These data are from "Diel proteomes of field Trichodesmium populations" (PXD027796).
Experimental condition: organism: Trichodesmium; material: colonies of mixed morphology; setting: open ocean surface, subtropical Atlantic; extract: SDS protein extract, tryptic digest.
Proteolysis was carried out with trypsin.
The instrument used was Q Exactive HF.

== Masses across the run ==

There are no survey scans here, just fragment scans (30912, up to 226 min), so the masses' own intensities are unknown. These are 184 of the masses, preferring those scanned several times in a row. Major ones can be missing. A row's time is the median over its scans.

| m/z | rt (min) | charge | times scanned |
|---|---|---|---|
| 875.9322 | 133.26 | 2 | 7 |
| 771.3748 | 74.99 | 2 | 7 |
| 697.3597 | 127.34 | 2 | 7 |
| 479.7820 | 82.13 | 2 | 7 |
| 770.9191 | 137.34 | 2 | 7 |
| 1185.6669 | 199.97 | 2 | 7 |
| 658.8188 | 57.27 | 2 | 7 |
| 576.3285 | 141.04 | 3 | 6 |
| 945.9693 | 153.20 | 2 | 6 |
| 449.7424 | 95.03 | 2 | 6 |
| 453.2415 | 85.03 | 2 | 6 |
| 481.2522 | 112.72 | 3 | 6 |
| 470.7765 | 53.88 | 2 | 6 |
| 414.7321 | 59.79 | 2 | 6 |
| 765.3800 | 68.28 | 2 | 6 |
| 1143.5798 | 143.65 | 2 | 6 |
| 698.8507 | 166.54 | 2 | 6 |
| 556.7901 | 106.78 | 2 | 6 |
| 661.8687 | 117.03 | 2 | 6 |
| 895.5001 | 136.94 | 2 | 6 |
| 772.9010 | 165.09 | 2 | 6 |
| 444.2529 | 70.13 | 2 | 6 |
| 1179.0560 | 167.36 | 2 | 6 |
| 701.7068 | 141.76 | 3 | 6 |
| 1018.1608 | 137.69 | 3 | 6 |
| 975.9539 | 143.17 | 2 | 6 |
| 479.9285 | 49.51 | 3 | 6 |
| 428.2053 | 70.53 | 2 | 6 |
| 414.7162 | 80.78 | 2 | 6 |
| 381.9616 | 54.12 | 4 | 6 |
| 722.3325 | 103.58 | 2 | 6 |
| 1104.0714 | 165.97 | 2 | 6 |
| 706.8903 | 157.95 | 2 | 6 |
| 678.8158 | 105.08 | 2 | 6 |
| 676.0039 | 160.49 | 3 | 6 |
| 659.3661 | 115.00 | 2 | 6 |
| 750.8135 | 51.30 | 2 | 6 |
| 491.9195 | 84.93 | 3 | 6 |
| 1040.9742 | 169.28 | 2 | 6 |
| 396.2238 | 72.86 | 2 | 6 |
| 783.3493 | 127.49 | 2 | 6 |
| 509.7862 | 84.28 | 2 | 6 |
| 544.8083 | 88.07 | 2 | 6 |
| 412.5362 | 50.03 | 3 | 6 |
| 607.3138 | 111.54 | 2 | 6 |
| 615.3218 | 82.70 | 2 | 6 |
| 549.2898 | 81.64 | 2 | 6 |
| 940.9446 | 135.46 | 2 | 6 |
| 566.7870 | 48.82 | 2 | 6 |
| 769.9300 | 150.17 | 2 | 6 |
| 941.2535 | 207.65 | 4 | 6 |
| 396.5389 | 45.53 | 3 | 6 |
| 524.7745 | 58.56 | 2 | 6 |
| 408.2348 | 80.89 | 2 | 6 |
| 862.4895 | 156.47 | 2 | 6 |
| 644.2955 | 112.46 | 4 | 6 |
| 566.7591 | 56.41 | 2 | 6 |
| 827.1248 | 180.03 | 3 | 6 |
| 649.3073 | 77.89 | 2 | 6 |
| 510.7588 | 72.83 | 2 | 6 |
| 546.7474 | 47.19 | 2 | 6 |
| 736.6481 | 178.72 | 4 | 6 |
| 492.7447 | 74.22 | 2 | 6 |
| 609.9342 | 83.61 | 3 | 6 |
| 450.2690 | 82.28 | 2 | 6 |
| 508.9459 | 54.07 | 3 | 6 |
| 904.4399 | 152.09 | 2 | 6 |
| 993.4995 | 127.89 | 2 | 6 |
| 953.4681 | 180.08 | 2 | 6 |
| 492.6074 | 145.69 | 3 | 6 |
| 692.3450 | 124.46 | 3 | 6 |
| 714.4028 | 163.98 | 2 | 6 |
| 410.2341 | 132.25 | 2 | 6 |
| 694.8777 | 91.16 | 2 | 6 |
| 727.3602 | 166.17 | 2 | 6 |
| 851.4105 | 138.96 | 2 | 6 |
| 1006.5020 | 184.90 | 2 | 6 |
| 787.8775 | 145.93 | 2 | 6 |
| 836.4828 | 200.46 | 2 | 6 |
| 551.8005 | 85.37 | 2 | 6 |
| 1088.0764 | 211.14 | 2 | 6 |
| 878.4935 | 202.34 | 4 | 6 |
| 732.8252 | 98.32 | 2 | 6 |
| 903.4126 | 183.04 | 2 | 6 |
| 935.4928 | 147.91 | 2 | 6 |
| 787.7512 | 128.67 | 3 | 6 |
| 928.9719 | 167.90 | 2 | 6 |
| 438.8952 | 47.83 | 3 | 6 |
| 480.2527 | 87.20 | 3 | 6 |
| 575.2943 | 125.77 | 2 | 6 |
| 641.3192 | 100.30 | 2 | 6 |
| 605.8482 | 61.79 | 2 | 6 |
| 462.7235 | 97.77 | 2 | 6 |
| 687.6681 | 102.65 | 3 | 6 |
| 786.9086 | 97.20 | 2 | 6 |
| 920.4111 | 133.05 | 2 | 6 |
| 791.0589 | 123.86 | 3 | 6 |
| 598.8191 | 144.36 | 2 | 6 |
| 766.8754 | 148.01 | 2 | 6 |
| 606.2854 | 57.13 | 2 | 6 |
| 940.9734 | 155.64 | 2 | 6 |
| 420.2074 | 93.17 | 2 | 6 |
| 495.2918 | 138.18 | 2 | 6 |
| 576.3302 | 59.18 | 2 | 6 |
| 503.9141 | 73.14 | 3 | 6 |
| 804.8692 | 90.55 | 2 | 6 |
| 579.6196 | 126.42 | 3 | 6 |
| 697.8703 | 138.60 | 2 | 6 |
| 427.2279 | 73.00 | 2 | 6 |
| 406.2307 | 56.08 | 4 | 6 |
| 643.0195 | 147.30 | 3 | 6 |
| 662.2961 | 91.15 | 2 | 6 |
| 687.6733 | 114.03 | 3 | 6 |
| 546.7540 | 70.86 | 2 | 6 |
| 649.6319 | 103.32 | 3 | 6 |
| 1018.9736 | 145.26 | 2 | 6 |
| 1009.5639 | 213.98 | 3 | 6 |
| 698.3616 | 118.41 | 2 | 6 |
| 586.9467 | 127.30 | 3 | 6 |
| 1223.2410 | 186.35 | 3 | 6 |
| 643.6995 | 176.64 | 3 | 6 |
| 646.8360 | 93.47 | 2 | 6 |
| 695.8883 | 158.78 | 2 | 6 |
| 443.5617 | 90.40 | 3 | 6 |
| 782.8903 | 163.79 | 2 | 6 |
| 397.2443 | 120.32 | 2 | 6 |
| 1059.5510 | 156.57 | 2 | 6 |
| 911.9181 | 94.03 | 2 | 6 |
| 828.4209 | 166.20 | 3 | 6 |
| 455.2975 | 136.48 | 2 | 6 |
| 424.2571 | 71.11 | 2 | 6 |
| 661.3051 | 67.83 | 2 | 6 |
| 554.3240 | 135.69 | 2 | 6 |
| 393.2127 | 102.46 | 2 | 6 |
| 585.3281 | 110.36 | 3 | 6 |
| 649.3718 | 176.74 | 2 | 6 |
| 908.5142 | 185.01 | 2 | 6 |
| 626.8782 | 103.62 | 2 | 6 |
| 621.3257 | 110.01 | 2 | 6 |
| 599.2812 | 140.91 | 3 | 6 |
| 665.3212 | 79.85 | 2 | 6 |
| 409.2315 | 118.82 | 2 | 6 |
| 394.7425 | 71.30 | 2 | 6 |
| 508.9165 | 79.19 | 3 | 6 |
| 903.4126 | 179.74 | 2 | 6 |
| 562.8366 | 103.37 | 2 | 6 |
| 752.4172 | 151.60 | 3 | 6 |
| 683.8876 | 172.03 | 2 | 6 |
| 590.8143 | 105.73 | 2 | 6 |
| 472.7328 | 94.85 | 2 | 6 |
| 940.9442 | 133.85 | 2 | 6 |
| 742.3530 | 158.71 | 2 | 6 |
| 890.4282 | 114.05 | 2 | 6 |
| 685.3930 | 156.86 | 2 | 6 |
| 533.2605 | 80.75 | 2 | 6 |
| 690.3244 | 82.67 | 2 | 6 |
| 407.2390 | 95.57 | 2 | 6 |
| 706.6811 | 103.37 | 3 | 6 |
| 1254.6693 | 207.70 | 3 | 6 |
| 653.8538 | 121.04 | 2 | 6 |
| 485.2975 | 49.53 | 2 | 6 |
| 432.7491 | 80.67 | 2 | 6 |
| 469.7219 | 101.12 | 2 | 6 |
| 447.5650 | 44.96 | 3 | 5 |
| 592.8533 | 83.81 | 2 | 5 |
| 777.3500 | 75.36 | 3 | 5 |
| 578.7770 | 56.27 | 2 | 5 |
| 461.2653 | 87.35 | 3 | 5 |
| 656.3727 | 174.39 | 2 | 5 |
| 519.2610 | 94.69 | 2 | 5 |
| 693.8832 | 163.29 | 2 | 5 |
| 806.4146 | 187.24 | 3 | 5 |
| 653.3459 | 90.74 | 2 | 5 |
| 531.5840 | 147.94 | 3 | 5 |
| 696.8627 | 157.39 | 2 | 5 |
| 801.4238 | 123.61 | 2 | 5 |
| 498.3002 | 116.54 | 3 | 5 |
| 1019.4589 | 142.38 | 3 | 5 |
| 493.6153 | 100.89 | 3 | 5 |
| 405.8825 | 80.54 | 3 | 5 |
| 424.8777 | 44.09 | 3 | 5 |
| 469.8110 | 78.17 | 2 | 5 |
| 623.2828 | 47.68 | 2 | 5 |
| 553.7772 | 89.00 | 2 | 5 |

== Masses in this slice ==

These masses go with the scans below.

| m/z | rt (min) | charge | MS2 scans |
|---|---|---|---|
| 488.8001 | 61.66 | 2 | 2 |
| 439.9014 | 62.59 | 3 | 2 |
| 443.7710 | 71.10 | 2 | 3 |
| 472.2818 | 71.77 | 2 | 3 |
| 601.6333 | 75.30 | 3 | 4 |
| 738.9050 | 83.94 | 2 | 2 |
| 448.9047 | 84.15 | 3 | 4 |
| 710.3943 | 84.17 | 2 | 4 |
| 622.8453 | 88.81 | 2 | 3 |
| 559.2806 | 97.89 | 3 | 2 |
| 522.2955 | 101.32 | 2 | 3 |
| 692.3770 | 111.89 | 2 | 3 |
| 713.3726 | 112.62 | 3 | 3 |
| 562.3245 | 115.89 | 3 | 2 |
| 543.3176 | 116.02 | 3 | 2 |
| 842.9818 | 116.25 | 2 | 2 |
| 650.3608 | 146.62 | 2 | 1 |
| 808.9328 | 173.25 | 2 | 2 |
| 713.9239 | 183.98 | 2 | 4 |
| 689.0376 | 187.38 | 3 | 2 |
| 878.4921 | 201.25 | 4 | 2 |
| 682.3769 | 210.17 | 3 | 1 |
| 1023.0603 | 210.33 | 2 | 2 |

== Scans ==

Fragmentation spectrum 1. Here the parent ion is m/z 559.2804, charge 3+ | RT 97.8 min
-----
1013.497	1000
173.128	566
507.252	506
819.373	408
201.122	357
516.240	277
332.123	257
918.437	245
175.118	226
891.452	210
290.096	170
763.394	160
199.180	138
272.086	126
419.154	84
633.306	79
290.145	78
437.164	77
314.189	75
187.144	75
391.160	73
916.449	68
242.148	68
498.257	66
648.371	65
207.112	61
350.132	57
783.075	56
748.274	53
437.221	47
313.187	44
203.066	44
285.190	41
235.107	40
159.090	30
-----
Match: no reliable match

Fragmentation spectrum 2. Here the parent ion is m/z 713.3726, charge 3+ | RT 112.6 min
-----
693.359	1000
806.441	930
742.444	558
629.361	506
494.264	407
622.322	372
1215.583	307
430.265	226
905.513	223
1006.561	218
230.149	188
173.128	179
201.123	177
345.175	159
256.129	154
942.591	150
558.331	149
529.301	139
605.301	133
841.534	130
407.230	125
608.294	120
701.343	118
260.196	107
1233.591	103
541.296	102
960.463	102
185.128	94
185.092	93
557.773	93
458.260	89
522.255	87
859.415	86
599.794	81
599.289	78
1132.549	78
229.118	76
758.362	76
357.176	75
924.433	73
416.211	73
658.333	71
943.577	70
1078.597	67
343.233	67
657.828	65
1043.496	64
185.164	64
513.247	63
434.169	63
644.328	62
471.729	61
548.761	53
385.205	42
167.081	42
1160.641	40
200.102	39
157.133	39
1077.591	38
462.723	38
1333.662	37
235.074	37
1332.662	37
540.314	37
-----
Match: TKDIAGDGTTTATVLAQSM(ox)IK (confidence 99%)
Annotated peaks:
-----
693.359	1000 y(6)
806.441	930 y(7)
742.444	558 y(7)-CH4SO
629.361	506 y(6)-CH4SO
494.264	407 y(4)
622.322	372 y(5)
1215.583	307 b(13)-H2O
430.265	226 a(4)
905.513	223 y(8)
1006.561	218 y(9)
230.149	188 b(2)
173.128	179 TV-CO internal
201.123	177 TV internal
345.175	159 b(3)
256.129	154 n/a
942.591	150 n/a
558.331	149 n/a
529.301	139 b(5)
605.301	133 y(5)-NH3
841.534	130 n/a
407.230	125 y(3)
608.294	120 b(13)-H2O++
701.343	118 b(7)
260.196	107 y(2)
1233.591	103 b(13)
541.296	102 n/a
960.463	102 b(10)
185.128	94 IA internal
185.092	93 n/a
557.773	93 b(12)-H2O++
458.260	89 b(4)
522.255	87 b(11)-H2O++
859.415	86 b(9)
599.794	81 n/a
599.289	78 n/a
1132.549	78 b(12)
229.118	76 DI internal
758.362	76 b(8)
357.176	75 DIAG internal
924.433	73 n/a
416.211	73 n/a
658.333	71 b(14)-H2O++ isotope
943.577	70 n/a
1078.597	67 n/a
343.233	67 y(3)-CH4SO
657.828	65 b(14)-H2O++
1043.496	64 b(11)-H2O
185.164	64 n/a
513.247	63 n/a
434.169	63 AQSM(ox) internal
644.328	62 n/a
471.729	61 b(10)-H2O++
548.761	53 n/a
385.205	42 n/a
167.081	42 n/a
1160.641	40 y(11)-H2O
200.102	39 AQ internal
157.133	39 IA-CO internal
1077.591	38 y(10)
462.723	38 n/a
1333.662	37 b(14) isotope
235.074	37 SM(ox) internal
1332.662	37 b(14)
540.314	37 n/a
-----

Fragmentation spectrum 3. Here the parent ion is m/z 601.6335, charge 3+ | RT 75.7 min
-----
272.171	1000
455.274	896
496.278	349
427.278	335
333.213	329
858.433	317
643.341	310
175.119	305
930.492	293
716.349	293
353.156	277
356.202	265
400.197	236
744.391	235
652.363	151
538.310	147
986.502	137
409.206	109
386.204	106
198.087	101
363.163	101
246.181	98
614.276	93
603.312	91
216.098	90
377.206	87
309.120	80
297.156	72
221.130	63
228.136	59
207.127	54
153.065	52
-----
Match: RQAVM(ox)NTQNTFYSVK (confidence 99%)
Annotated peaks:
-----
272.171	1000 n/a
455.274	896 b(4)
496.278	349 y(4)
427.278	335 a(4)
333.213	329 y(3)
858.433	317 y(7)
643.341	310 y(5)
175.119	305 n/a
930.492	293 n/a
716.349	293 b(6)
353.156	277 n/a
356.202	265 b(3)
400.197	236 b(7)-H2O++
744.391	235 y(6)
652.363	151 n/a
538.310	147 b(5)-CH4SO
986.502	137 y(8)
409.206	109 b(7)++
386.204	106 n/a
198.087	101 NT-H2O internal
363.163	101 NTF internal
246.181	98 y(2)
614.276	93 n/a
603.312	91 n/a
216.098	90 NT internal
377.206	87 n/a
309.120	80 n/a
297.156	72 n/a
221.130	63 n/a
228.136	59 b(4)++
207.127	54 n/a
153.065	52 n/a
-----

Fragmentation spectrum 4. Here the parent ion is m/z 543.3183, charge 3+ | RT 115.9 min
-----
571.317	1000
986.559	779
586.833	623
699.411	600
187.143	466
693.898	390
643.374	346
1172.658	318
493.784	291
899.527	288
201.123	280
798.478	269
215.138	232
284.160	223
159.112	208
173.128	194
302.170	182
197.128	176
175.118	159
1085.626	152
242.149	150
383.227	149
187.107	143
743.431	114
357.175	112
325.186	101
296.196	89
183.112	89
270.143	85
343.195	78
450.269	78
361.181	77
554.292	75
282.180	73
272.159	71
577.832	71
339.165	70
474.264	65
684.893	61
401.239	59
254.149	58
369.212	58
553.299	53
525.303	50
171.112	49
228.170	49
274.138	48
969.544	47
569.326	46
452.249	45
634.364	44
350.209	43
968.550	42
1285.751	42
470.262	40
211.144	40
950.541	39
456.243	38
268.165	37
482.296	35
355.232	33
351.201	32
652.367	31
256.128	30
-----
Match: AAVTLSVSTVKPLGER (confidence 99%)
Annotated peaks:
-----
571.317	1000 y(5)
986.559	779 y(9)
586.833	623 y(11)++
699.411	600 y(6)
187.143	466 TL-CO internal
693.898	390 y(13)++
643.374	346 y(12)++
1172.658	318 y(11)
493.784	291 y(9)++
899.527	288 y(8)
201.123	280 VT internal
798.478	269 y(7)
215.138	232 TL internal
284.160	223 TLS-H2O internal
159.112	208 SV-CO internal
173.128	194 VT-CO internal
302.170	182 TLS internal
197.128	176 TL-H2O internal
175.118	159 y(1)
1085.626	152 y(10)
242.149	150 b(3)
383.227	149 n/a
187.107	143 SV internal
743.431	114 y(14)++
357.175	112 n/a
325.186	101 b(4)-H2O
296.196	89 n/a
183.112	89 VT-H2O internal
270.143	85 n/a
343.195	78 b(4)
450.269	78 y(8)++
361.181	77 y(3)
554.292	75 y(5)-NH3
282.180	73 n/a
272.159	71 AVT internal
577.832	71 n/a
339.165	70 n/a
474.264	65 y(4)
684.893	61 y(13)-H2O++
401.239	59 VTLS internal
254.149	58 AVT-H2O internal
369.212	58 n/a
553.299	53 n/a
525.303	50 b(6)-H2O
171.112	49 AV internal
228.170	49 VK internal
274.138	48 SVS internal
969.544	47 n/a
569.326	46 b(12)-NH3++
452.249	45 n/a
634.364	44 y(12)-H2O++
350.209	43 y(6)++
968.550	42 y(9)-H2O
1285.751	42 y(12)
470.262	40 n/a
211.144	40 PL internal
950.541	39 n/a
456.243	38 n/a
268.165	37 PLG internal
482.296	35 n/a
355.232	33 n/a
351.201	32 n/a
652.367	31 n/a
256.128	30 SVS-H2O internal
-----

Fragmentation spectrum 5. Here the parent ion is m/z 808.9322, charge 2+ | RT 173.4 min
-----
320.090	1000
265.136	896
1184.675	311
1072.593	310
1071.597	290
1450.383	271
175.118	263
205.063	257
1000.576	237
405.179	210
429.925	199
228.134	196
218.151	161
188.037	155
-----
Match: GM(ox)DILAESVAVTLGPK (confidence 55%); alternatively GM(ox)DILAEAVSVTLGPK (confidence 25%); alternatively GM(ox)DILAEAVAVTLGP(ox)K (confidence 5%)
The evidence is split between these peptides.
Annotated peaks (first sequence):
-----
320.090	1000 b(3)
265.136	896 n/a
1184.675	311 y(12)
1072.593	310 y(11) isotope
1071.597	290 y(11)
1450.383	271 n/a
175.118	263 n/a
205.063	257 b(2)
1000.576	237 n/a
405.179	210 n/a
429.925	199 n/a
228.134	196 n/a
218.151	161 n/a
188.037	155 n/a
-----

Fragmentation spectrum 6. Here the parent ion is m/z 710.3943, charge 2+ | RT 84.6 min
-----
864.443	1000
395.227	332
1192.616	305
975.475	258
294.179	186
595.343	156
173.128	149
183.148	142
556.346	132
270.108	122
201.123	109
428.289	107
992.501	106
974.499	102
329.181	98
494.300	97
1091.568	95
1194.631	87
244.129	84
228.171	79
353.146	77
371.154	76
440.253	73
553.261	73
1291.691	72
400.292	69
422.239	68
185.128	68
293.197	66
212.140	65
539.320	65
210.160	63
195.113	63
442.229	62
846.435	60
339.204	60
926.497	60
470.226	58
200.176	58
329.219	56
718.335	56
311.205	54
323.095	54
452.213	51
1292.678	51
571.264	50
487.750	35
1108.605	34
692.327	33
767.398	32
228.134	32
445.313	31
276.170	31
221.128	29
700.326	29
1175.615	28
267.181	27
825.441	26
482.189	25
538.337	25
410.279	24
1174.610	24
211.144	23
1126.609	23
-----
Match: KVTVQPGDTVTFK (confidence 99%)
Annotated peaks:
-----
864.443	1000 y(8)
395.227	332 y(3)
1192.616	305 y(11)
975.475	258 y(9)-NH3
294.179	186 y(2)
595.343	156 y(5)
173.128	149 VT-CO internal
183.148	142 n/a
556.346	132 b(5)
270.108	122 PGD internal
201.123	109 VT internal
428.289	107 b(4)
992.501	106 y(9)
974.499	102 y(9)-H2O
329.181	98 TVQ internal
494.300	97 y(4)
1091.568	95 y(10)
1194.631	87 n/a
244.129	84 n/a
228.171	79 b(2)
353.146	77 n/a
371.154	76 PGDT internal
440.253	73 n/a
553.261	73 n/a
1291.691	72 y(12)
400.292	69 a(4)
422.239	68 n/a
185.128	68 n/a
293.197	66 n/a
212.140	65 n/a
539.320	65 b(5)-NH3
210.160	63 b(2)-H2O
195.113	63 n/a
442.229	62 n/a
846.435	60 y(8)-H2O
339.204	60 n/a
926.497	60 b(9)
470.226	58 PGDTV internal
200.176	58 a(2)
329.219	56 b(3)
718.335	56 n/a
311.205	54 b(3)-H2O
323.095	54 n/a
452.213	51 n/a
1292.678	51 n/a
571.264	50 n/a
487.750	35 y(9)-H2O++
1108.605	34 b(11)-H2O
692.327	33 n/a
767.398	32 y(7)
228.134	32 VQ internal
445.313	31 n/a
276.170	31 y(2)-H2O
221.128	29 n/a
700.326	29 n/a
1175.615	28 y(11)-NH3
267.181	27 n/a
825.441	26 b(8)
482.189	25 n/a
538.337	25 b(5)-H2O
410.279	24 b(4)-H2O
1174.610	24 y(11)-H2O
211.144	23 b(2)-NH3
1126.609	23 b(11)
-----

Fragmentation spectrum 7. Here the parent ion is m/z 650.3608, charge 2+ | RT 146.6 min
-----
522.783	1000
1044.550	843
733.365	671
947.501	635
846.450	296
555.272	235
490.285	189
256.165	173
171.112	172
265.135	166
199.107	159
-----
Match: AALPTIQDLTEK (confidence 90%)
Annotated peaks:
-----
522.783	1000 y(9)++
1044.550	843 y(9)
733.365	671 y(6)
947.501	635 y(8)
846.450	296 y(7)
555.272	235 PTIQD internal
490.285	189 y(4)
256.165	173 b(3)
171.112	172 PT-CO internal
265.135	166 n/a
199.107	159 PT internal
-----

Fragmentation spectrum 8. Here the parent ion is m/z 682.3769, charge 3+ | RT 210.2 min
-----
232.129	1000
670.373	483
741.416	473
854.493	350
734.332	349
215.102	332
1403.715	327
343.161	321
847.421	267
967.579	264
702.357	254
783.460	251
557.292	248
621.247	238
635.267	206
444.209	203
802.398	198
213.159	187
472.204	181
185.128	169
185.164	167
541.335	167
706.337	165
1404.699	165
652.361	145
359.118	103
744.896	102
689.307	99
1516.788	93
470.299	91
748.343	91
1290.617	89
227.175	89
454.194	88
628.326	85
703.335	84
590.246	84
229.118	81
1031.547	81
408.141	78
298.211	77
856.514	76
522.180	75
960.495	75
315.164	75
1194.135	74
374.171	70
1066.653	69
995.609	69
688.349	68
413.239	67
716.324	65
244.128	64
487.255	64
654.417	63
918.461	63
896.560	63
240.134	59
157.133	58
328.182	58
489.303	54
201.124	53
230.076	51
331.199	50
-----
Match: LGGDEYVLLAEKDILAIVN (confidence 99%)
Annotated peaks:
-----
232.129	1000 y(2)
670.373	483 n/a
741.416	473 n/a
854.493	350 n/a
734.332	349 b(7)
215.102	332 y(2)-NH3
1403.715	327 b(13)
343.161	321 b(4)
847.421	267 b(8)
967.579	264 n/a
702.357	254 b(13)++
783.460	251 n/a
557.292	248 n/a
621.247	238 n/a
635.267	206 b(6)
444.209	203 a(5)
802.398	198 n/a
213.159	187 n/a
472.204	181 b(5)
185.128	169 n/a
185.164	167 n/a
541.335	167 n/a
706.337	165 a(7)
1404.699	165 n/a
652.361	145 n/a
359.118	103 GGDE internal
744.896	102 n/a
689.307	99 n/a
1516.788	93 b(14)
470.299	91 KDIL internal
748.343	91 n/a
1290.617	89 n/a
227.175	89 n/a
454.194	88 b(5)-H2O
628.326	85 n/a
703.335	84 n/a
590.246	84 n/a
229.118	81 n/a
1031.547	81 b(10)
408.141	78 DEY internal
298.211	77 LLA internal
856.514	76 n/a
522.180	75 n/a
960.495	75 b(9)
315.164	75 a(4)
1194.135	74 n/a
374.171	70 n/a
1066.653	69 n/a
995.609	69 n/a
688.349	68 n/a
413.239	67 DILA internal
716.324	65 b(7)-H2O
244.128	64 n/a
487.255	64 n/a
654.417	63 n/a
918.461	63 n/a
896.560	63 n/a
240.134	59 n/a
157.133	58 n/a
328.182	58 y(3)-NH3
489.303	54 YVLL internal
201.124	53 n/a
230.076	51 GGD internal
331.199	50 n/a
-----

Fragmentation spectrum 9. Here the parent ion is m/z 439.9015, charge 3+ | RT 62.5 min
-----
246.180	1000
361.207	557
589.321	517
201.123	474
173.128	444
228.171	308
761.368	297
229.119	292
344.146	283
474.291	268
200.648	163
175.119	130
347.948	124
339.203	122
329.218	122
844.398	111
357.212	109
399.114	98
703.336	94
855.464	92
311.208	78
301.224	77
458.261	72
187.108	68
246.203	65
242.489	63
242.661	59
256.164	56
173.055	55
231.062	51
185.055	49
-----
Match: VKTVEGDDIDVK (confidence 99%)
Annotated peaks:
-----
246.180	1000 y(2)
361.207	557 y(3)
589.321	517 y(5)
201.123	474 TV internal
173.128	444 TV-CO internal
228.171	308 b(2)
761.368	297 y(7)
229.119	292 VE internal
344.146	283 DDI internal
474.291	268 y(4)
200.648	163 n/a
175.119	130 n/a
347.948	124 n/a
339.203	122 n/a
329.218	122 b(3)
844.398	111 b(8)
357.212	109 n/a
399.114	98 n/a
703.336	94 n/a
855.464	92 n/a
311.208	78 b(3)-H2O
301.224	77 a(3)
458.261	72 KTVE internal
187.108	68 n/a
246.203	65 n/a
242.489	63 n/a
242.661	59 n/a
256.164	56 n/a
173.055	55 GD internal
231.062	51 DD internal
185.055	49 n/a
-----

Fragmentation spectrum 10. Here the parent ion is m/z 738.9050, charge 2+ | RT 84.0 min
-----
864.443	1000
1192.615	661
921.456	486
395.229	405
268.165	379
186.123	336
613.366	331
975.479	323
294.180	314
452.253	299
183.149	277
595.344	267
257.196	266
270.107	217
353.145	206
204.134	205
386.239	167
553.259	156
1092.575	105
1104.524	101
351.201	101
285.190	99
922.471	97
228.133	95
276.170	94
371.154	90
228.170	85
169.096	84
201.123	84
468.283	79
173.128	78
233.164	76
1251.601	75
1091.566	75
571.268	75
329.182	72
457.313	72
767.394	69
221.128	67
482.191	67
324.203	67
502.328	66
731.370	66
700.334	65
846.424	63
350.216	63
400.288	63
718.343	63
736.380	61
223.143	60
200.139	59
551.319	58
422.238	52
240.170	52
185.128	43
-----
Compared with scan 6, the neutral mass is about 57.02 Da heavier. Recurring here: that scan's y(2), y(3), y(5), y(7), y(8), y(10) and y(11). Shifted by that mass: that scan's b(2) to 285.190, b(3) to 386.239, b(5) to 613.366.
Match: (cam)-KVTVQPGDTVTFK (confidence 75%); alternatively K(cam)VTVQPGDTVTFK (confidence 15%)
The site of the modification is ambiguous.
Annotated peaks (first sequence):
-----
864.443	1000 y(8)
1192.615	661 y(11)
921.456	486 n/a
395.229	405 y(3)
268.165	379 b(2)-NH3
186.123	336 b(1)
613.366	331 b(5)
975.479	323 y(9)-NH3
294.180	314 y(2)
452.253	299 n/a
183.149	277 n/a
595.344	267 y(5)
257.196	266 a(2)
270.107	217 PGD internal
353.145	206 n/a
204.134	205 n/a
386.239	167 b(3)
553.259	156 n/a
1092.575	105 n/a
1104.524	101 n/a
351.201	101 n/a
285.190	99 b(2)
922.471	97 n/a
228.133	95 VQ internal
276.170	94 y(2)-H2O
371.154	90 PGDT internal
228.170	85 n/a
169.096	84 n/a
201.123	84 VT internal
468.283	79 b(4)-NH3
173.128	78 VT-CO internal
233.164	76 n/a
1251.601	75 n/a
1091.566	75 y(10)
571.268	75 PGDTVT internal
329.182	72 TVQ internal
457.313	72 n/a
767.394	69 y(7)
221.128	67 n/a
482.191	67 n/a
324.203	67 n/a
502.328	66 n/a
731.370	66 n/a
700.334	65 n/a
846.424	63 y(8)-H2O
350.216	63 n/a
400.288	63 n/a
718.343	63 n/a
736.380	61 n/a
223.143	60 n/a
200.139	59 VQ-CO internal
551.319	58 n/a
422.238	52 n/a
240.170	52 n/a
185.128	43 n/a
-----

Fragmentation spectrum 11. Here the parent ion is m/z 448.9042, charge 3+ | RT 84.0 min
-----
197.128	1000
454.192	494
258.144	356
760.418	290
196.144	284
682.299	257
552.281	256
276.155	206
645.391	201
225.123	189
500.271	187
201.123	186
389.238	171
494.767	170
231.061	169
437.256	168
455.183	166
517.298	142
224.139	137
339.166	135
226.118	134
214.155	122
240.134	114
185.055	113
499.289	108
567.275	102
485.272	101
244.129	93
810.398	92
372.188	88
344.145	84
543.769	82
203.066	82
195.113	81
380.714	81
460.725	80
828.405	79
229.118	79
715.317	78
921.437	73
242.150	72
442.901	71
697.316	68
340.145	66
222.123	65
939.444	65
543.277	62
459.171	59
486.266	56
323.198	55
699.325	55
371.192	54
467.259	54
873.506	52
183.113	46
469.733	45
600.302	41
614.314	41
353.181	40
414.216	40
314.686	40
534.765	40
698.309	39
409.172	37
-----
Match: QLDDLDKQIEK (confidence 99%)
Annotated peaks:
-----
197.128	1000 n/a
454.192	494 b(4)-H2O
258.144	356 y(2)-H2O
760.418	290 y(6)
196.144	284 n/a
682.299	257 b(6)-H2O
552.281	256 y(9)++
276.155	206 y(2)
645.391	201 y(5)
225.123	189 b(2)-NH3
500.271	187 y(4)-NH3
201.123	186 LD-CO internal
389.238	171 y(3)
494.767	170 y(8)++
231.061	169 DD internal
437.256	168 y(7)++
455.183	166 b(4)-NH3
517.298	142 y(4)
224.139	137 b(2)-H2O
339.166	135 b(3)-H2O
226.118	134 n/a
214.155	122 a(2)
240.134	114 n/a
185.055	113 n/a
499.289	108 y(4)-H2O
567.275	102 b(5)-H2O
485.272	101 LDKQ internal
244.129	93 DK internal
810.398	92 b(7)-H2O
372.188	88 DKQ internal
344.145	84 LDD internal
543.769	82 y(9)-NH3++
203.066	82 DD-CO internal
195.113	81 n/a
380.714	81 y(6)++
460.725	80 n/a
828.405	79 b(7)
229.118	79 LD internal
715.317	78 n/a
921.437	73 n/a
242.150	72 b(2)
442.901	71 p-H2O+++
697.316	68 n/a
340.145	66 b(3)-NH3
222.123	65 n/a
939.444	65 b(8)-NH3
543.277	62 y(9)-H2O++
459.171	59 DDLD internal
486.266	56 n/a
323.198	55 y(5)++
699.325	55 n/a
371.192	54 QIE internal
467.259	54 n/a
873.506	52 y(7)
183.113	46 n/a
469.733	45 b(8)-H2O++
600.302	41 y(10)-NH3++
614.314	41 n/a
353.181	40 QIE-H2O internal
414.216	40 n/a
314.686	40 y(5)-NH3++
534.765	40 n/a
698.309	39 n/a
409.172	37 n/a
-----

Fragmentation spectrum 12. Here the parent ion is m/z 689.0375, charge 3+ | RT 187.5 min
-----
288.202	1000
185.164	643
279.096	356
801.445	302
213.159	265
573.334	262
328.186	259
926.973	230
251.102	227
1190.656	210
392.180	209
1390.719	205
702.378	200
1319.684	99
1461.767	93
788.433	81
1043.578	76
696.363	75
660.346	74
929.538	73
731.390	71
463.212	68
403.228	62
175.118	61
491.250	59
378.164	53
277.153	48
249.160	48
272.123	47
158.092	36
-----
Match: IVDYLAAEFNKVEGIDLR (confidence 99%)
Annotated peaks:
-----
288.202	1000 y(2)
185.164	643 a(2)
279.096	356 DY internal
801.445	302 y(7)
213.159	265 b(2)
573.334	262 y(5)
328.186	259 b(3)
926.973	230 y(16)++
251.102	227 DY-CO internal
1190.656	210 y(10)
392.180	209 DYL internal
1390.719	205 y(12)
702.378	200 y(6)
1319.684	99 y(11)
1461.767	93 y(13)
788.433	81 n/a
1043.578	76 y(9)
696.363	75 n/a
660.346	74 y(11)++
929.538	73 y(8)
731.390	71 y(13)++
463.212	68 n/a
403.228	62 y(3)
175.118	61 y(1)
491.250	59 b(4)
378.164	53 VDY internal
277.153	48 YL internal
249.160	48 YL-CO internal
272.123	47 AAE internal
158.092	36 y(1)-NH3
-----

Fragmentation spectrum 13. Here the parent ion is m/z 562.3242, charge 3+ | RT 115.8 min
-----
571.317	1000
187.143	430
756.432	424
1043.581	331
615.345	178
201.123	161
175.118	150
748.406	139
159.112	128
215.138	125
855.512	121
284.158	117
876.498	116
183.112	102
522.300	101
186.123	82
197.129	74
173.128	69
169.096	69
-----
Match: AAVTLSVSTVK(cam)PLGER (confidence 40%); alternatively another sequence or form (confidence 60%)
Annotated peaks:
-----
571.317	1000 y(5)
187.143	430 TL-CO internal
756.432	424 y(6)
1043.581	331 y(9)
615.345	178 y(11)++
201.123	161 VT internal
175.118	150 y(1)
748.406	139 n/a
159.112	128 n/a
215.138	125 TL internal
855.512	121 y(7)
284.158	117 n/a
876.498	116 n/a
183.112	102 VT-H2O internal
522.300	101 y(9)++
186.123	82 n/a
197.129	74 TL-H2O internal
173.128	69 VT-CO internal
169.096	69 n/a
-----

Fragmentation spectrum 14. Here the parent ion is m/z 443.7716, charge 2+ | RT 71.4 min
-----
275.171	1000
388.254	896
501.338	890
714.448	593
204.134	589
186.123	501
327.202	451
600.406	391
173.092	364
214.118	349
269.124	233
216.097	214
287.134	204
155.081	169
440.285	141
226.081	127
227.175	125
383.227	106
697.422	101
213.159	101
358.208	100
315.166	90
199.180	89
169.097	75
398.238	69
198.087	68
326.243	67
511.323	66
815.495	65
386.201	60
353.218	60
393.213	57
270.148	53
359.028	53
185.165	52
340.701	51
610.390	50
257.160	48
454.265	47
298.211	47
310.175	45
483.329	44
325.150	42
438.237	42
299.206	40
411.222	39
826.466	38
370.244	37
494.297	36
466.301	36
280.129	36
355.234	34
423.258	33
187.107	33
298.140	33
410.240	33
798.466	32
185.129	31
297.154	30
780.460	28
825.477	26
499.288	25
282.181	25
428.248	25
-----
Match: ATNVLLAGK (confidence 99%)
Annotated peaks:
-----
275.171	1000 y(3)
388.254	896 y(4)
501.338	890 y(5)
714.448	593 y(7)
204.134	589 y(2)
186.123	501 y(2)-H2O
327.202	451 NVL internal
600.406	391 y(6)
173.092	364 b(2)
214.118	349 NV internal
269.124	233 b(3)-H2O
216.097	214 TN internal
287.134	204 b(3)
155.081	169 b(2)-H2O
440.285	141 NVLL internal
226.081	127 n/a
227.175	125 LL internal
383.227	106 n/a
697.422	101 y(7)-NH3
213.159	101 VL internal
358.208	100 a(4)
315.166	90 TNV internal
199.180	89 LL-CO internal
169.097	75 n/a
398.238	69 n/a
198.087	68 TN-H2O internal
326.243	67 VLL internal
511.323	66 n/a
815.495	65 y(8)
386.201	60 b(4)
353.218	60 n/a
393.213	57 n/a
270.148	53 n/a
359.028	53 n/a
185.165	52 VL-CO internal
340.701	51 n/a
610.390	50 n/a
257.160	48 y(3)-H2O
454.265	47 n/a
298.211	47 LLA internal
310.175	45 n/a
483.329	44 n/a
325.150	42 n/a
438.237	42 n/a
299.206	40 n/a
411.222	39 n/a
826.466	38 n/a
370.244	37 y(4)-H2O
494.297	36 n/a
466.301	36 n/a
280.129	36 n/a
355.234	34 LLAG internal
423.258	33 n/a
187.107	33 y(2)-NH3
298.140	33 n/a
410.240	33 n/a
798.466	32 y(8)-NH3
185.129	31 LA internal
297.154	30 TNV-H2O internal
780.460	28 n/a
825.477	26 n/a
499.288	25 b(5)
282.181	25 n/a
428.248	25 TNVL internal
-----

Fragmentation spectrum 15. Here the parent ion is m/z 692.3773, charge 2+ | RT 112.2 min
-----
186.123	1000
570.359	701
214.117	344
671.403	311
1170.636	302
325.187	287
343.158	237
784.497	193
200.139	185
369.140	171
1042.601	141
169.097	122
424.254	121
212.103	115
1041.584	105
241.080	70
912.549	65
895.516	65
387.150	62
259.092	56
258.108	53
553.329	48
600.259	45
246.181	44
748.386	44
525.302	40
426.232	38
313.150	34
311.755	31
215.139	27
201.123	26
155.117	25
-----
Match: NVEEQITPNLVK (confidence 99%)
Annotated peaks:
-----
186.123	1000 a(2)
570.359	701 y(5)
214.117	344 b(2)
671.403	311 y(6)
1170.636	302 y(10)
325.187	287 PNL internal
343.158	237 b(3)
784.497	193 y(7)
200.139	185 n/a
369.140	171 EEQ-H2O internal
1042.601	141 n/a
169.097	122 n/a
424.254	121 PNLV internal
212.103	115 PN internal
1041.584	105 y(9)
241.080	70 EE-H2O internal
912.549	65 y(8)
895.516	65 y(8)-NH3
387.150	62 EEQ internal
259.092	56 EE internal
258.108	53 EQ internal
553.329	48 y(5)-NH3
600.259	45 b(5)
246.181	44 y(2)
748.386	44 n/a
525.302	40 n/a
426.232	38 ITPN internal
313.150	34 TPN internal
311.755	31 n/a
215.139	27 IT internal
201.123	26 n/a
155.117	25 n/a
-----

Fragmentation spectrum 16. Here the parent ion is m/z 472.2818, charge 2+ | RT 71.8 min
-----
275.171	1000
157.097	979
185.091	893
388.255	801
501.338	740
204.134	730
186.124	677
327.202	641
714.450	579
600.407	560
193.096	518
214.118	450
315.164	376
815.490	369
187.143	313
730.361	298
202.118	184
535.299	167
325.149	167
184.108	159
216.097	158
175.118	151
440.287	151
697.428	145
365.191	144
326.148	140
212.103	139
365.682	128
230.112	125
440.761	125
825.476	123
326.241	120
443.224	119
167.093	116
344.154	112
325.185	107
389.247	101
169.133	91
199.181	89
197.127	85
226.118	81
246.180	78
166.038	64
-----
Relative to scan 14, the neutral mass is about 57.02 Da heavier. Shared peaks include scan 14's y(2), y(3), y(4), y(5), y(6), y(7) and y(8). Moved by the same mass: scan 14's b(2) to 230.112, b(3) to 344.154, b(4) to 443.224.
Match: (cam)-ATNVLLAGK (confidence 85%); alternatively another sequence or form (confidence 15%)
Annotated peaks:
-----
275.171	1000 y(3)
157.097	979 n/a
185.091	893 n/a
388.255	801 y(4)
501.338	740 y(5)
204.134	730 y(2)
186.124	677 y(2)-H2O
327.202	641 NVL internal
714.450	579 y(7)
600.407	560 y(6)
193.096	518 n/a
214.118	450 NV internal
315.164	376 TNV internal
815.490	369 y(8)
187.143	313 n/a
730.361	298 n/a
202.118	184 a(2)
535.299	167 n/a
325.149	167 n/a
184.108	159 n/a
216.097	158 TN internal
175.118	151 n/a
440.287	151 NVLL internal
697.428	145 y(7)-NH3
365.191	144 n/a
326.148	140 b(3)-H2O
212.103	139 b(2)-H2O
365.682	128 n/a
230.112	125 b(2)
440.761	125 n/a
825.476	123 n/a
326.241	120 VLL internal
443.224	119 b(4)
167.093	116 n/a
344.154	112 b(3)
325.185	107 n/a
389.247	101 n/a
169.133	91 n/a
199.181	89 n/a
197.127	85 n/a
226.118	81 n/a
246.180	78 n/a
166.038	64 n/a
-----

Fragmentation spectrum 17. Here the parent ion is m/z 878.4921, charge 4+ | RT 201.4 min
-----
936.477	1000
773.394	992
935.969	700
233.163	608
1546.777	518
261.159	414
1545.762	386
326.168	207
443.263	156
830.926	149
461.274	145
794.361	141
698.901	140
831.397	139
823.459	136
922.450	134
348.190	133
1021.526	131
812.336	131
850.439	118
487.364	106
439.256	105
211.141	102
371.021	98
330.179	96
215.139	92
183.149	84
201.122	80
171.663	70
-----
Match: FISLISSKPVIQTLLPLDPQGLEVKDDEIFR (confidence 90%)
Annotated peaks:
-----
936.477	1000 y(16)++ isotope
773.394	992 y(13)++
935.969	700 y(16)++
233.163	608 a(2)
1546.777	518 y(13) isotope
261.159	414 b(2)
1545.762	386 y(13)
326.168	207 PLD internal
443.263	156 b(4)-H2O
830.926	149 n/a
461.274	145 b(4)
794.361	141 y(6)
698.901	140 b(13)-H2O++
831.397	139 n/a
823.459	136 n/a
922.450	134 y(7)
348.190	133 b(3)
1021.526	131 y(8)
812.336	131 n/a
850.439	118 n/a
487.364	106 n/a
439.256	105 LPLD internal
211.141	102 LP internal
371.021	98 n/a
330.179	96 b(3)-H2O
215.139	92 TL internal
183.149	84 LP-CO internal
201.122	80 IS internal
171.663	70 n/a
-----

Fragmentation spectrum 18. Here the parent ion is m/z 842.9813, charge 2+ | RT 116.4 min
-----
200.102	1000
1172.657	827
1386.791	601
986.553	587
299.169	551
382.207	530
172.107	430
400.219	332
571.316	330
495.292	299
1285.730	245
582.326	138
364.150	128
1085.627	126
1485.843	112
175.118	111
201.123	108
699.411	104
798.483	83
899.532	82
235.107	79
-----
Compared with scan 4, this peptide measures about 57.01 Da heavier. The peaks in common include scan 4's y(1), y(5), y(7), y(8), y(10), y(11) and y(12). Shifted by that mass: that scan's b(3) to 299.169, b(4) to 400.219.
Match: (cam)-AAVTLSVSTVKPLGER (confidence 75%); alternatively another sequence or form (confidence 25%)
Annotated peaks:
-----
200.102	1000 b(2)
1172.657	827 y(11)
1386.791	601 y(13)
986.553	587 b(10)
299.169	551 b(3)
382.207	530 b(4)-H2O
172.107	430 a(2)
400.219	332 b(4)
571.316	330 y(5)
495.292	299 b(5)-H2O
1285.730	245 y(12)
582.326	138 b(6)-H2O
364.150	128 n/a
1085.627	126 y(10)
1485.843	112 y(14)
175.118	111 y(1)
201.123	108 VT internal
699.411	104 b(7)
798.483	83 y(7)
899.532	82 y(8)
235.107	79 n/a
-----

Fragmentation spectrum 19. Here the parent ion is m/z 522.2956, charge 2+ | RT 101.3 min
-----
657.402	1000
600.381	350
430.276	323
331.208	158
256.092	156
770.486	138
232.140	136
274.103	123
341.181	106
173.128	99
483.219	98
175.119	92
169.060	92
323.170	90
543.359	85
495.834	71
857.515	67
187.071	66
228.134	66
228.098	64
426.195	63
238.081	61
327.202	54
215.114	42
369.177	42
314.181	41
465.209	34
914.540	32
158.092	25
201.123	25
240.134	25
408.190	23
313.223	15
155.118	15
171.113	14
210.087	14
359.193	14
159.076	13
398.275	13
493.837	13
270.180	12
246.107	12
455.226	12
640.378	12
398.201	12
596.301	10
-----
Match: EGSLGGIVVGR (confidence 99%)
Annotated peaks:
-----
657.402	1000 y(7)
600.381	350 y(6)
430.276	323 y(4)
331.208	158 y(3)
256.092	156 b(3)-H2O
770.486	138 y(8)
232.140	136 y(2)
274.103	123 b(3)
341.181	106 n/a
173.128	99 SL-CO internal
483.219	98 b(6)-H2O
175.119	92 y(1)
169.060	92 b(2)-H2O
323.170	90 n/a
543.359	85 y(5)
495.834	71 n/a
857.515	67 y(9)
187.071	66 b(2)
228.134	66 LGG internal
228.098	64 n/a
426.195	63 b(5)-H2O
238.081	61 n/a
327.202	54 GGIV internal
215.114	42 y(2)-NH3
369.177	42 b(4)-H2O
314.181	41 y(3)-NH3
465.209	34 n/a
914.540	32 y(10)
158.092	25 y(1)-NH3
201.123	25 SL internal
240.134	25 n/a
408.190	23 n/a
313.223	15 n/a
155.118	15 n/a
171.113	14 LG internal
210.087	14 n/a
359.193	14 n/a
159.076	13 a(2)
398.275	13 n/a
493.837	13 n/a
270.180	12 GIV internal
246.107	12 a(3)
455.226	12 n/a
640.378	12 y(7)-NH3
398.201	12 n/a
596.301	10 b(7)-H2O
-----

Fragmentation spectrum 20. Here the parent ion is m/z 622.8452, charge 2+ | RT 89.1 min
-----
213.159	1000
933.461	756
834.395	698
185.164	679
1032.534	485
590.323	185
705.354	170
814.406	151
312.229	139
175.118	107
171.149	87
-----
Match: VLVVEDSVTQR (confidence 99%)
Annotated peaks:
-----
213.159	1000 b(2)
933.461	756 y(8)
834.395	698 y(7)
185.164	679 a(2)
1032.534	485 y(9)
590.323	185 y(5)
705.354	170 y(6)
814.406	151 n/a
312.229	139 b(3)
175.118	107 y(1)
171.149	87 n/a
-----

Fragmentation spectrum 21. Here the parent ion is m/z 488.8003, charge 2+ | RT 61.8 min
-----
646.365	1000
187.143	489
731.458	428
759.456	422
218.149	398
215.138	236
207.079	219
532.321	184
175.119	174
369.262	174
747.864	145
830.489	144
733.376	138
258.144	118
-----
Match: R(me)VVYNLAK (confidence 75%); alternatively RVIYNLAK (confidence 10%); alternatively another sequence or form (confidence 15%)
The evidence is split between these peptides.
Annotated peaks (first sequence):
-----
646.365	1000 b(5)
187.143	489 n/a
731.458	428 a(6)
759.456	422 b(6)
218.149	398 y(2)
215.138	236 n/a
207.079	219 n/a
532.321	184 b(4)
175.119	174 n/a
369.262	174 b(3)
747.864	145 n/a
830.489	144 b(7)
733.376	138 n/a
258.144	118 n/a
-----

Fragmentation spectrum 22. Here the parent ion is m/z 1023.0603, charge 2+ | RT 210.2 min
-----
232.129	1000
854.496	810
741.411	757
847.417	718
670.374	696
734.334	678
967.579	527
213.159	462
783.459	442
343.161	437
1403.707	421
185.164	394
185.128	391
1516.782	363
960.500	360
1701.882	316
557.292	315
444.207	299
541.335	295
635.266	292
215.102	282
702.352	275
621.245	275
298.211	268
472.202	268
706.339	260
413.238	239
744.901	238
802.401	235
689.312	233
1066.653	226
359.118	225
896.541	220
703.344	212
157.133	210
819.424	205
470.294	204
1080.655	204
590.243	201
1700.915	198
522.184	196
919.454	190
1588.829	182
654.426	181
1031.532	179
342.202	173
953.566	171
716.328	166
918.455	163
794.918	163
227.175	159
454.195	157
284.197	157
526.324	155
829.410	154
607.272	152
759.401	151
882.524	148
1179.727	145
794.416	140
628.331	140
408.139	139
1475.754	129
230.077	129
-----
The same neutral mass as scan 8, in a different charge state and at about the same time. Shared peaks include scan 8's b(7), b(8), b(9), b(10), b(13), b(13)++, b(14) and y(2).
Match: LGGDEYVLLAEKDILAIVN (confidence 99%)
Annotated peaks:
-----
232.129	1000 y(2)
854.496	810 n/a
741.411	757 n/a
847.417	718 b(8)
670.374	696 n/a
734.334	678 b(7)
967.579	527 n/a
213.159	462 n/a
783.459	442 n/a
343.161	437 b(4)
1403.707	421 b(13)
185.164	394 n/a
185.128	391 n/a
1516.782	363 b(14)
960.500	360 b(9)
1701.882	316 n/a
557.292	315 n/a
444.207	299 a(5)
541.335	295 n/a
635.266	292 b(6)
215.102	282 y(2)-NH3
702.352	275 b(13)++
621.245	275 n/a
298.211	268 LLA internal
472.202	268 b(5)
706.339	260 a(7)
413.238	239 DILA internal
744.901	238 n/a
802.401	235 n/a
689.312	233 n/a
1066.653	226 n/a
359.118	225 GGDE internal
896.541	220 n/a
703.344	212 n/a
157.133	210 n/a
819.424	205 a(8)
470.294	204 KDIL internal
1080.655	204 n/a
590.243	201 n/a
1700.915	198 b(16)
522.184	196 n/a
919.454	190 n/a
1588.829	182 n/a
654.426	181 n/a
1031.532	179 b(10)
342.202	173 DIL internal
953.566	171 n/a
716.328	166 b(7)-H2O
918.455	163 n/a
794.918	163 n/a
227.175	159 n/a
454.195	157 b(5)-H2O
284.197	157 AIV internal
526.324	155 n/a
829.410	154 b(8)-H2O
607.272	152 a(6)
759.401	151 n/a
882.524	148 n/a
1179.727	145 n/a
794.416	140 n/a
628.331	140 n/a
408.139	139 DEY internal
1475.754	129 n/a
230.077	129 GGD internal
-----

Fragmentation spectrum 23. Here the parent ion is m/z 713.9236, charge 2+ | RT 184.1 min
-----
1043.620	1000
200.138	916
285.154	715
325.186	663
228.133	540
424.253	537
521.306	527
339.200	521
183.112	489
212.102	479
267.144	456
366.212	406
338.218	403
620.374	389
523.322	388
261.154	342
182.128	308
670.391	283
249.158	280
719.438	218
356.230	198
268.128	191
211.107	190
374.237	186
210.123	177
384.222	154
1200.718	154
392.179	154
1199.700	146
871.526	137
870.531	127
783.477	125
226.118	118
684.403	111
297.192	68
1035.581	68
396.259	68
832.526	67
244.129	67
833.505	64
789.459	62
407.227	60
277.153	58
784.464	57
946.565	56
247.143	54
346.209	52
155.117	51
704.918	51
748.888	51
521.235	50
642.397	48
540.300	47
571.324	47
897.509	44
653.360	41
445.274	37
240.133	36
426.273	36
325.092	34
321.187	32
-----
Match: QVGVPNIVVFLNK (confidence 99%)
Annotated peaks:
-----
1043.620	1000 y(9)
200.138	916 a(2)
285.154	715 b(3)
325.186	663 PNI internal
228.133	540 b(2)
424.253	537 VPNI internal
521.306	527 y(4)
339.200	521 n/a
183.112	489 n/a
212.102	479 PN internal
267.144	456 b(3)-H2O
366.212	406 b(4)-H2O
338.218	403 n/a
620.374	389 y(5)
523.322	388 PNIVV internal
261.154	342 y(2)
182.128	308 n/a
670.391	283 PNIVVF internal
249.158	280 n/a
719.438	218 y(6)
356.230	198 y(3)-H2O
268.128	191 b(3)-NH3
211.107	190 b(2)-NH3
374.237	186 y(3)
210.123	177 b(2)-H2O
384.222	154 b(4)
1200.718	154 n/a
392.179	154 n/a
1199.700	146 y(11)
871.526	137 n/a
870.531	127 n/a
783.477	125 n/a
226.118	118 n/a
684.403	111 n/a
297.192	68 n/a
1035.581	68 n/a
396.259	68 n/a
832.526	67 y(7)
244.129	67 y(2)-NH3
833.505	64 n/a
789.459	62 b(8)-H2O
407.227	60 n/a
277.153	58 n/a
784.464	57 n/a
946.565	56 y(8)
247.143	54 VF internal
346.209	52 VVF internal
155.117	51 n/a
704.918	51 p-H2O++
748.888	51 n/a
521.235	50 n/a
642.397	48 n/a
540.300	47 n/a
571.324	47 n/a
897.509	44 n/a
653.360	41 n/a
445.274	37 n/a
240.133	36 n/a
426.273	36 n/a
325.092	34 n/a
321.187	32 n/a
-----

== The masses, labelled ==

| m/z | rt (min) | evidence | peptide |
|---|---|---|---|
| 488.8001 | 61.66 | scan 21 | R(me)VVYNLAK (uncertain) |
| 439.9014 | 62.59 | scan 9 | VKTVEGDDIDVK |
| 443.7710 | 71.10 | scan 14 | ATNVLLAGK |
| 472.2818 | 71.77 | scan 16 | (cam)-ATNVLLAGK |
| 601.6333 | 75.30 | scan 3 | RQAVM(ox)NTQNTFYSVK |
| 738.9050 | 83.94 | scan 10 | (cam)-KVTVQPGDTVTFK (site uncertain) |
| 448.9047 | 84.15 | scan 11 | QLDDLDKQIEK |
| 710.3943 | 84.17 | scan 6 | KVTVQPGDTVTFK |
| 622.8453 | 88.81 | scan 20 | VLVVEDSVTQR |
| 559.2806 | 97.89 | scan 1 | unlabelled |
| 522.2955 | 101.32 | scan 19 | EGSLGGIVVGR |
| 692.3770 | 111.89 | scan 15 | NVEEQITPNLVK |
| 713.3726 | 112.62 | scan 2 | TKDIAGDGTTTATVLAQSM(ox)IK |
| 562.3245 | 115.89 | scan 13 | AAVTLSVSTVK(cam)PLGER (only a guess) |
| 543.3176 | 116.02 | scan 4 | AAVTLSVSTVKPLGER |
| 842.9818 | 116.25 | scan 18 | (cam)-AAVTLSVSTVKPLGER (uncertain) |
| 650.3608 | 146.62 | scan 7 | AALPTIQDLTEK |
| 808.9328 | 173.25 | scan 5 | GM(ox)DILAESVAVTLGPK (uncertain) |
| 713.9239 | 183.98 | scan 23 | QVGVPNIVVFLNK |
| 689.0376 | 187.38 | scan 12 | IVDYLAAEFNKVEGIDLR |
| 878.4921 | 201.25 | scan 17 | FISLISSKPVIQTLLPLDPQGLEVKDDEIFR |
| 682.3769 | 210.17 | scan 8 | LGGDEYVLLAEKDILAIVN |
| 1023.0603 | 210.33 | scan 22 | LGGDEYVLLAEKDILAIVN |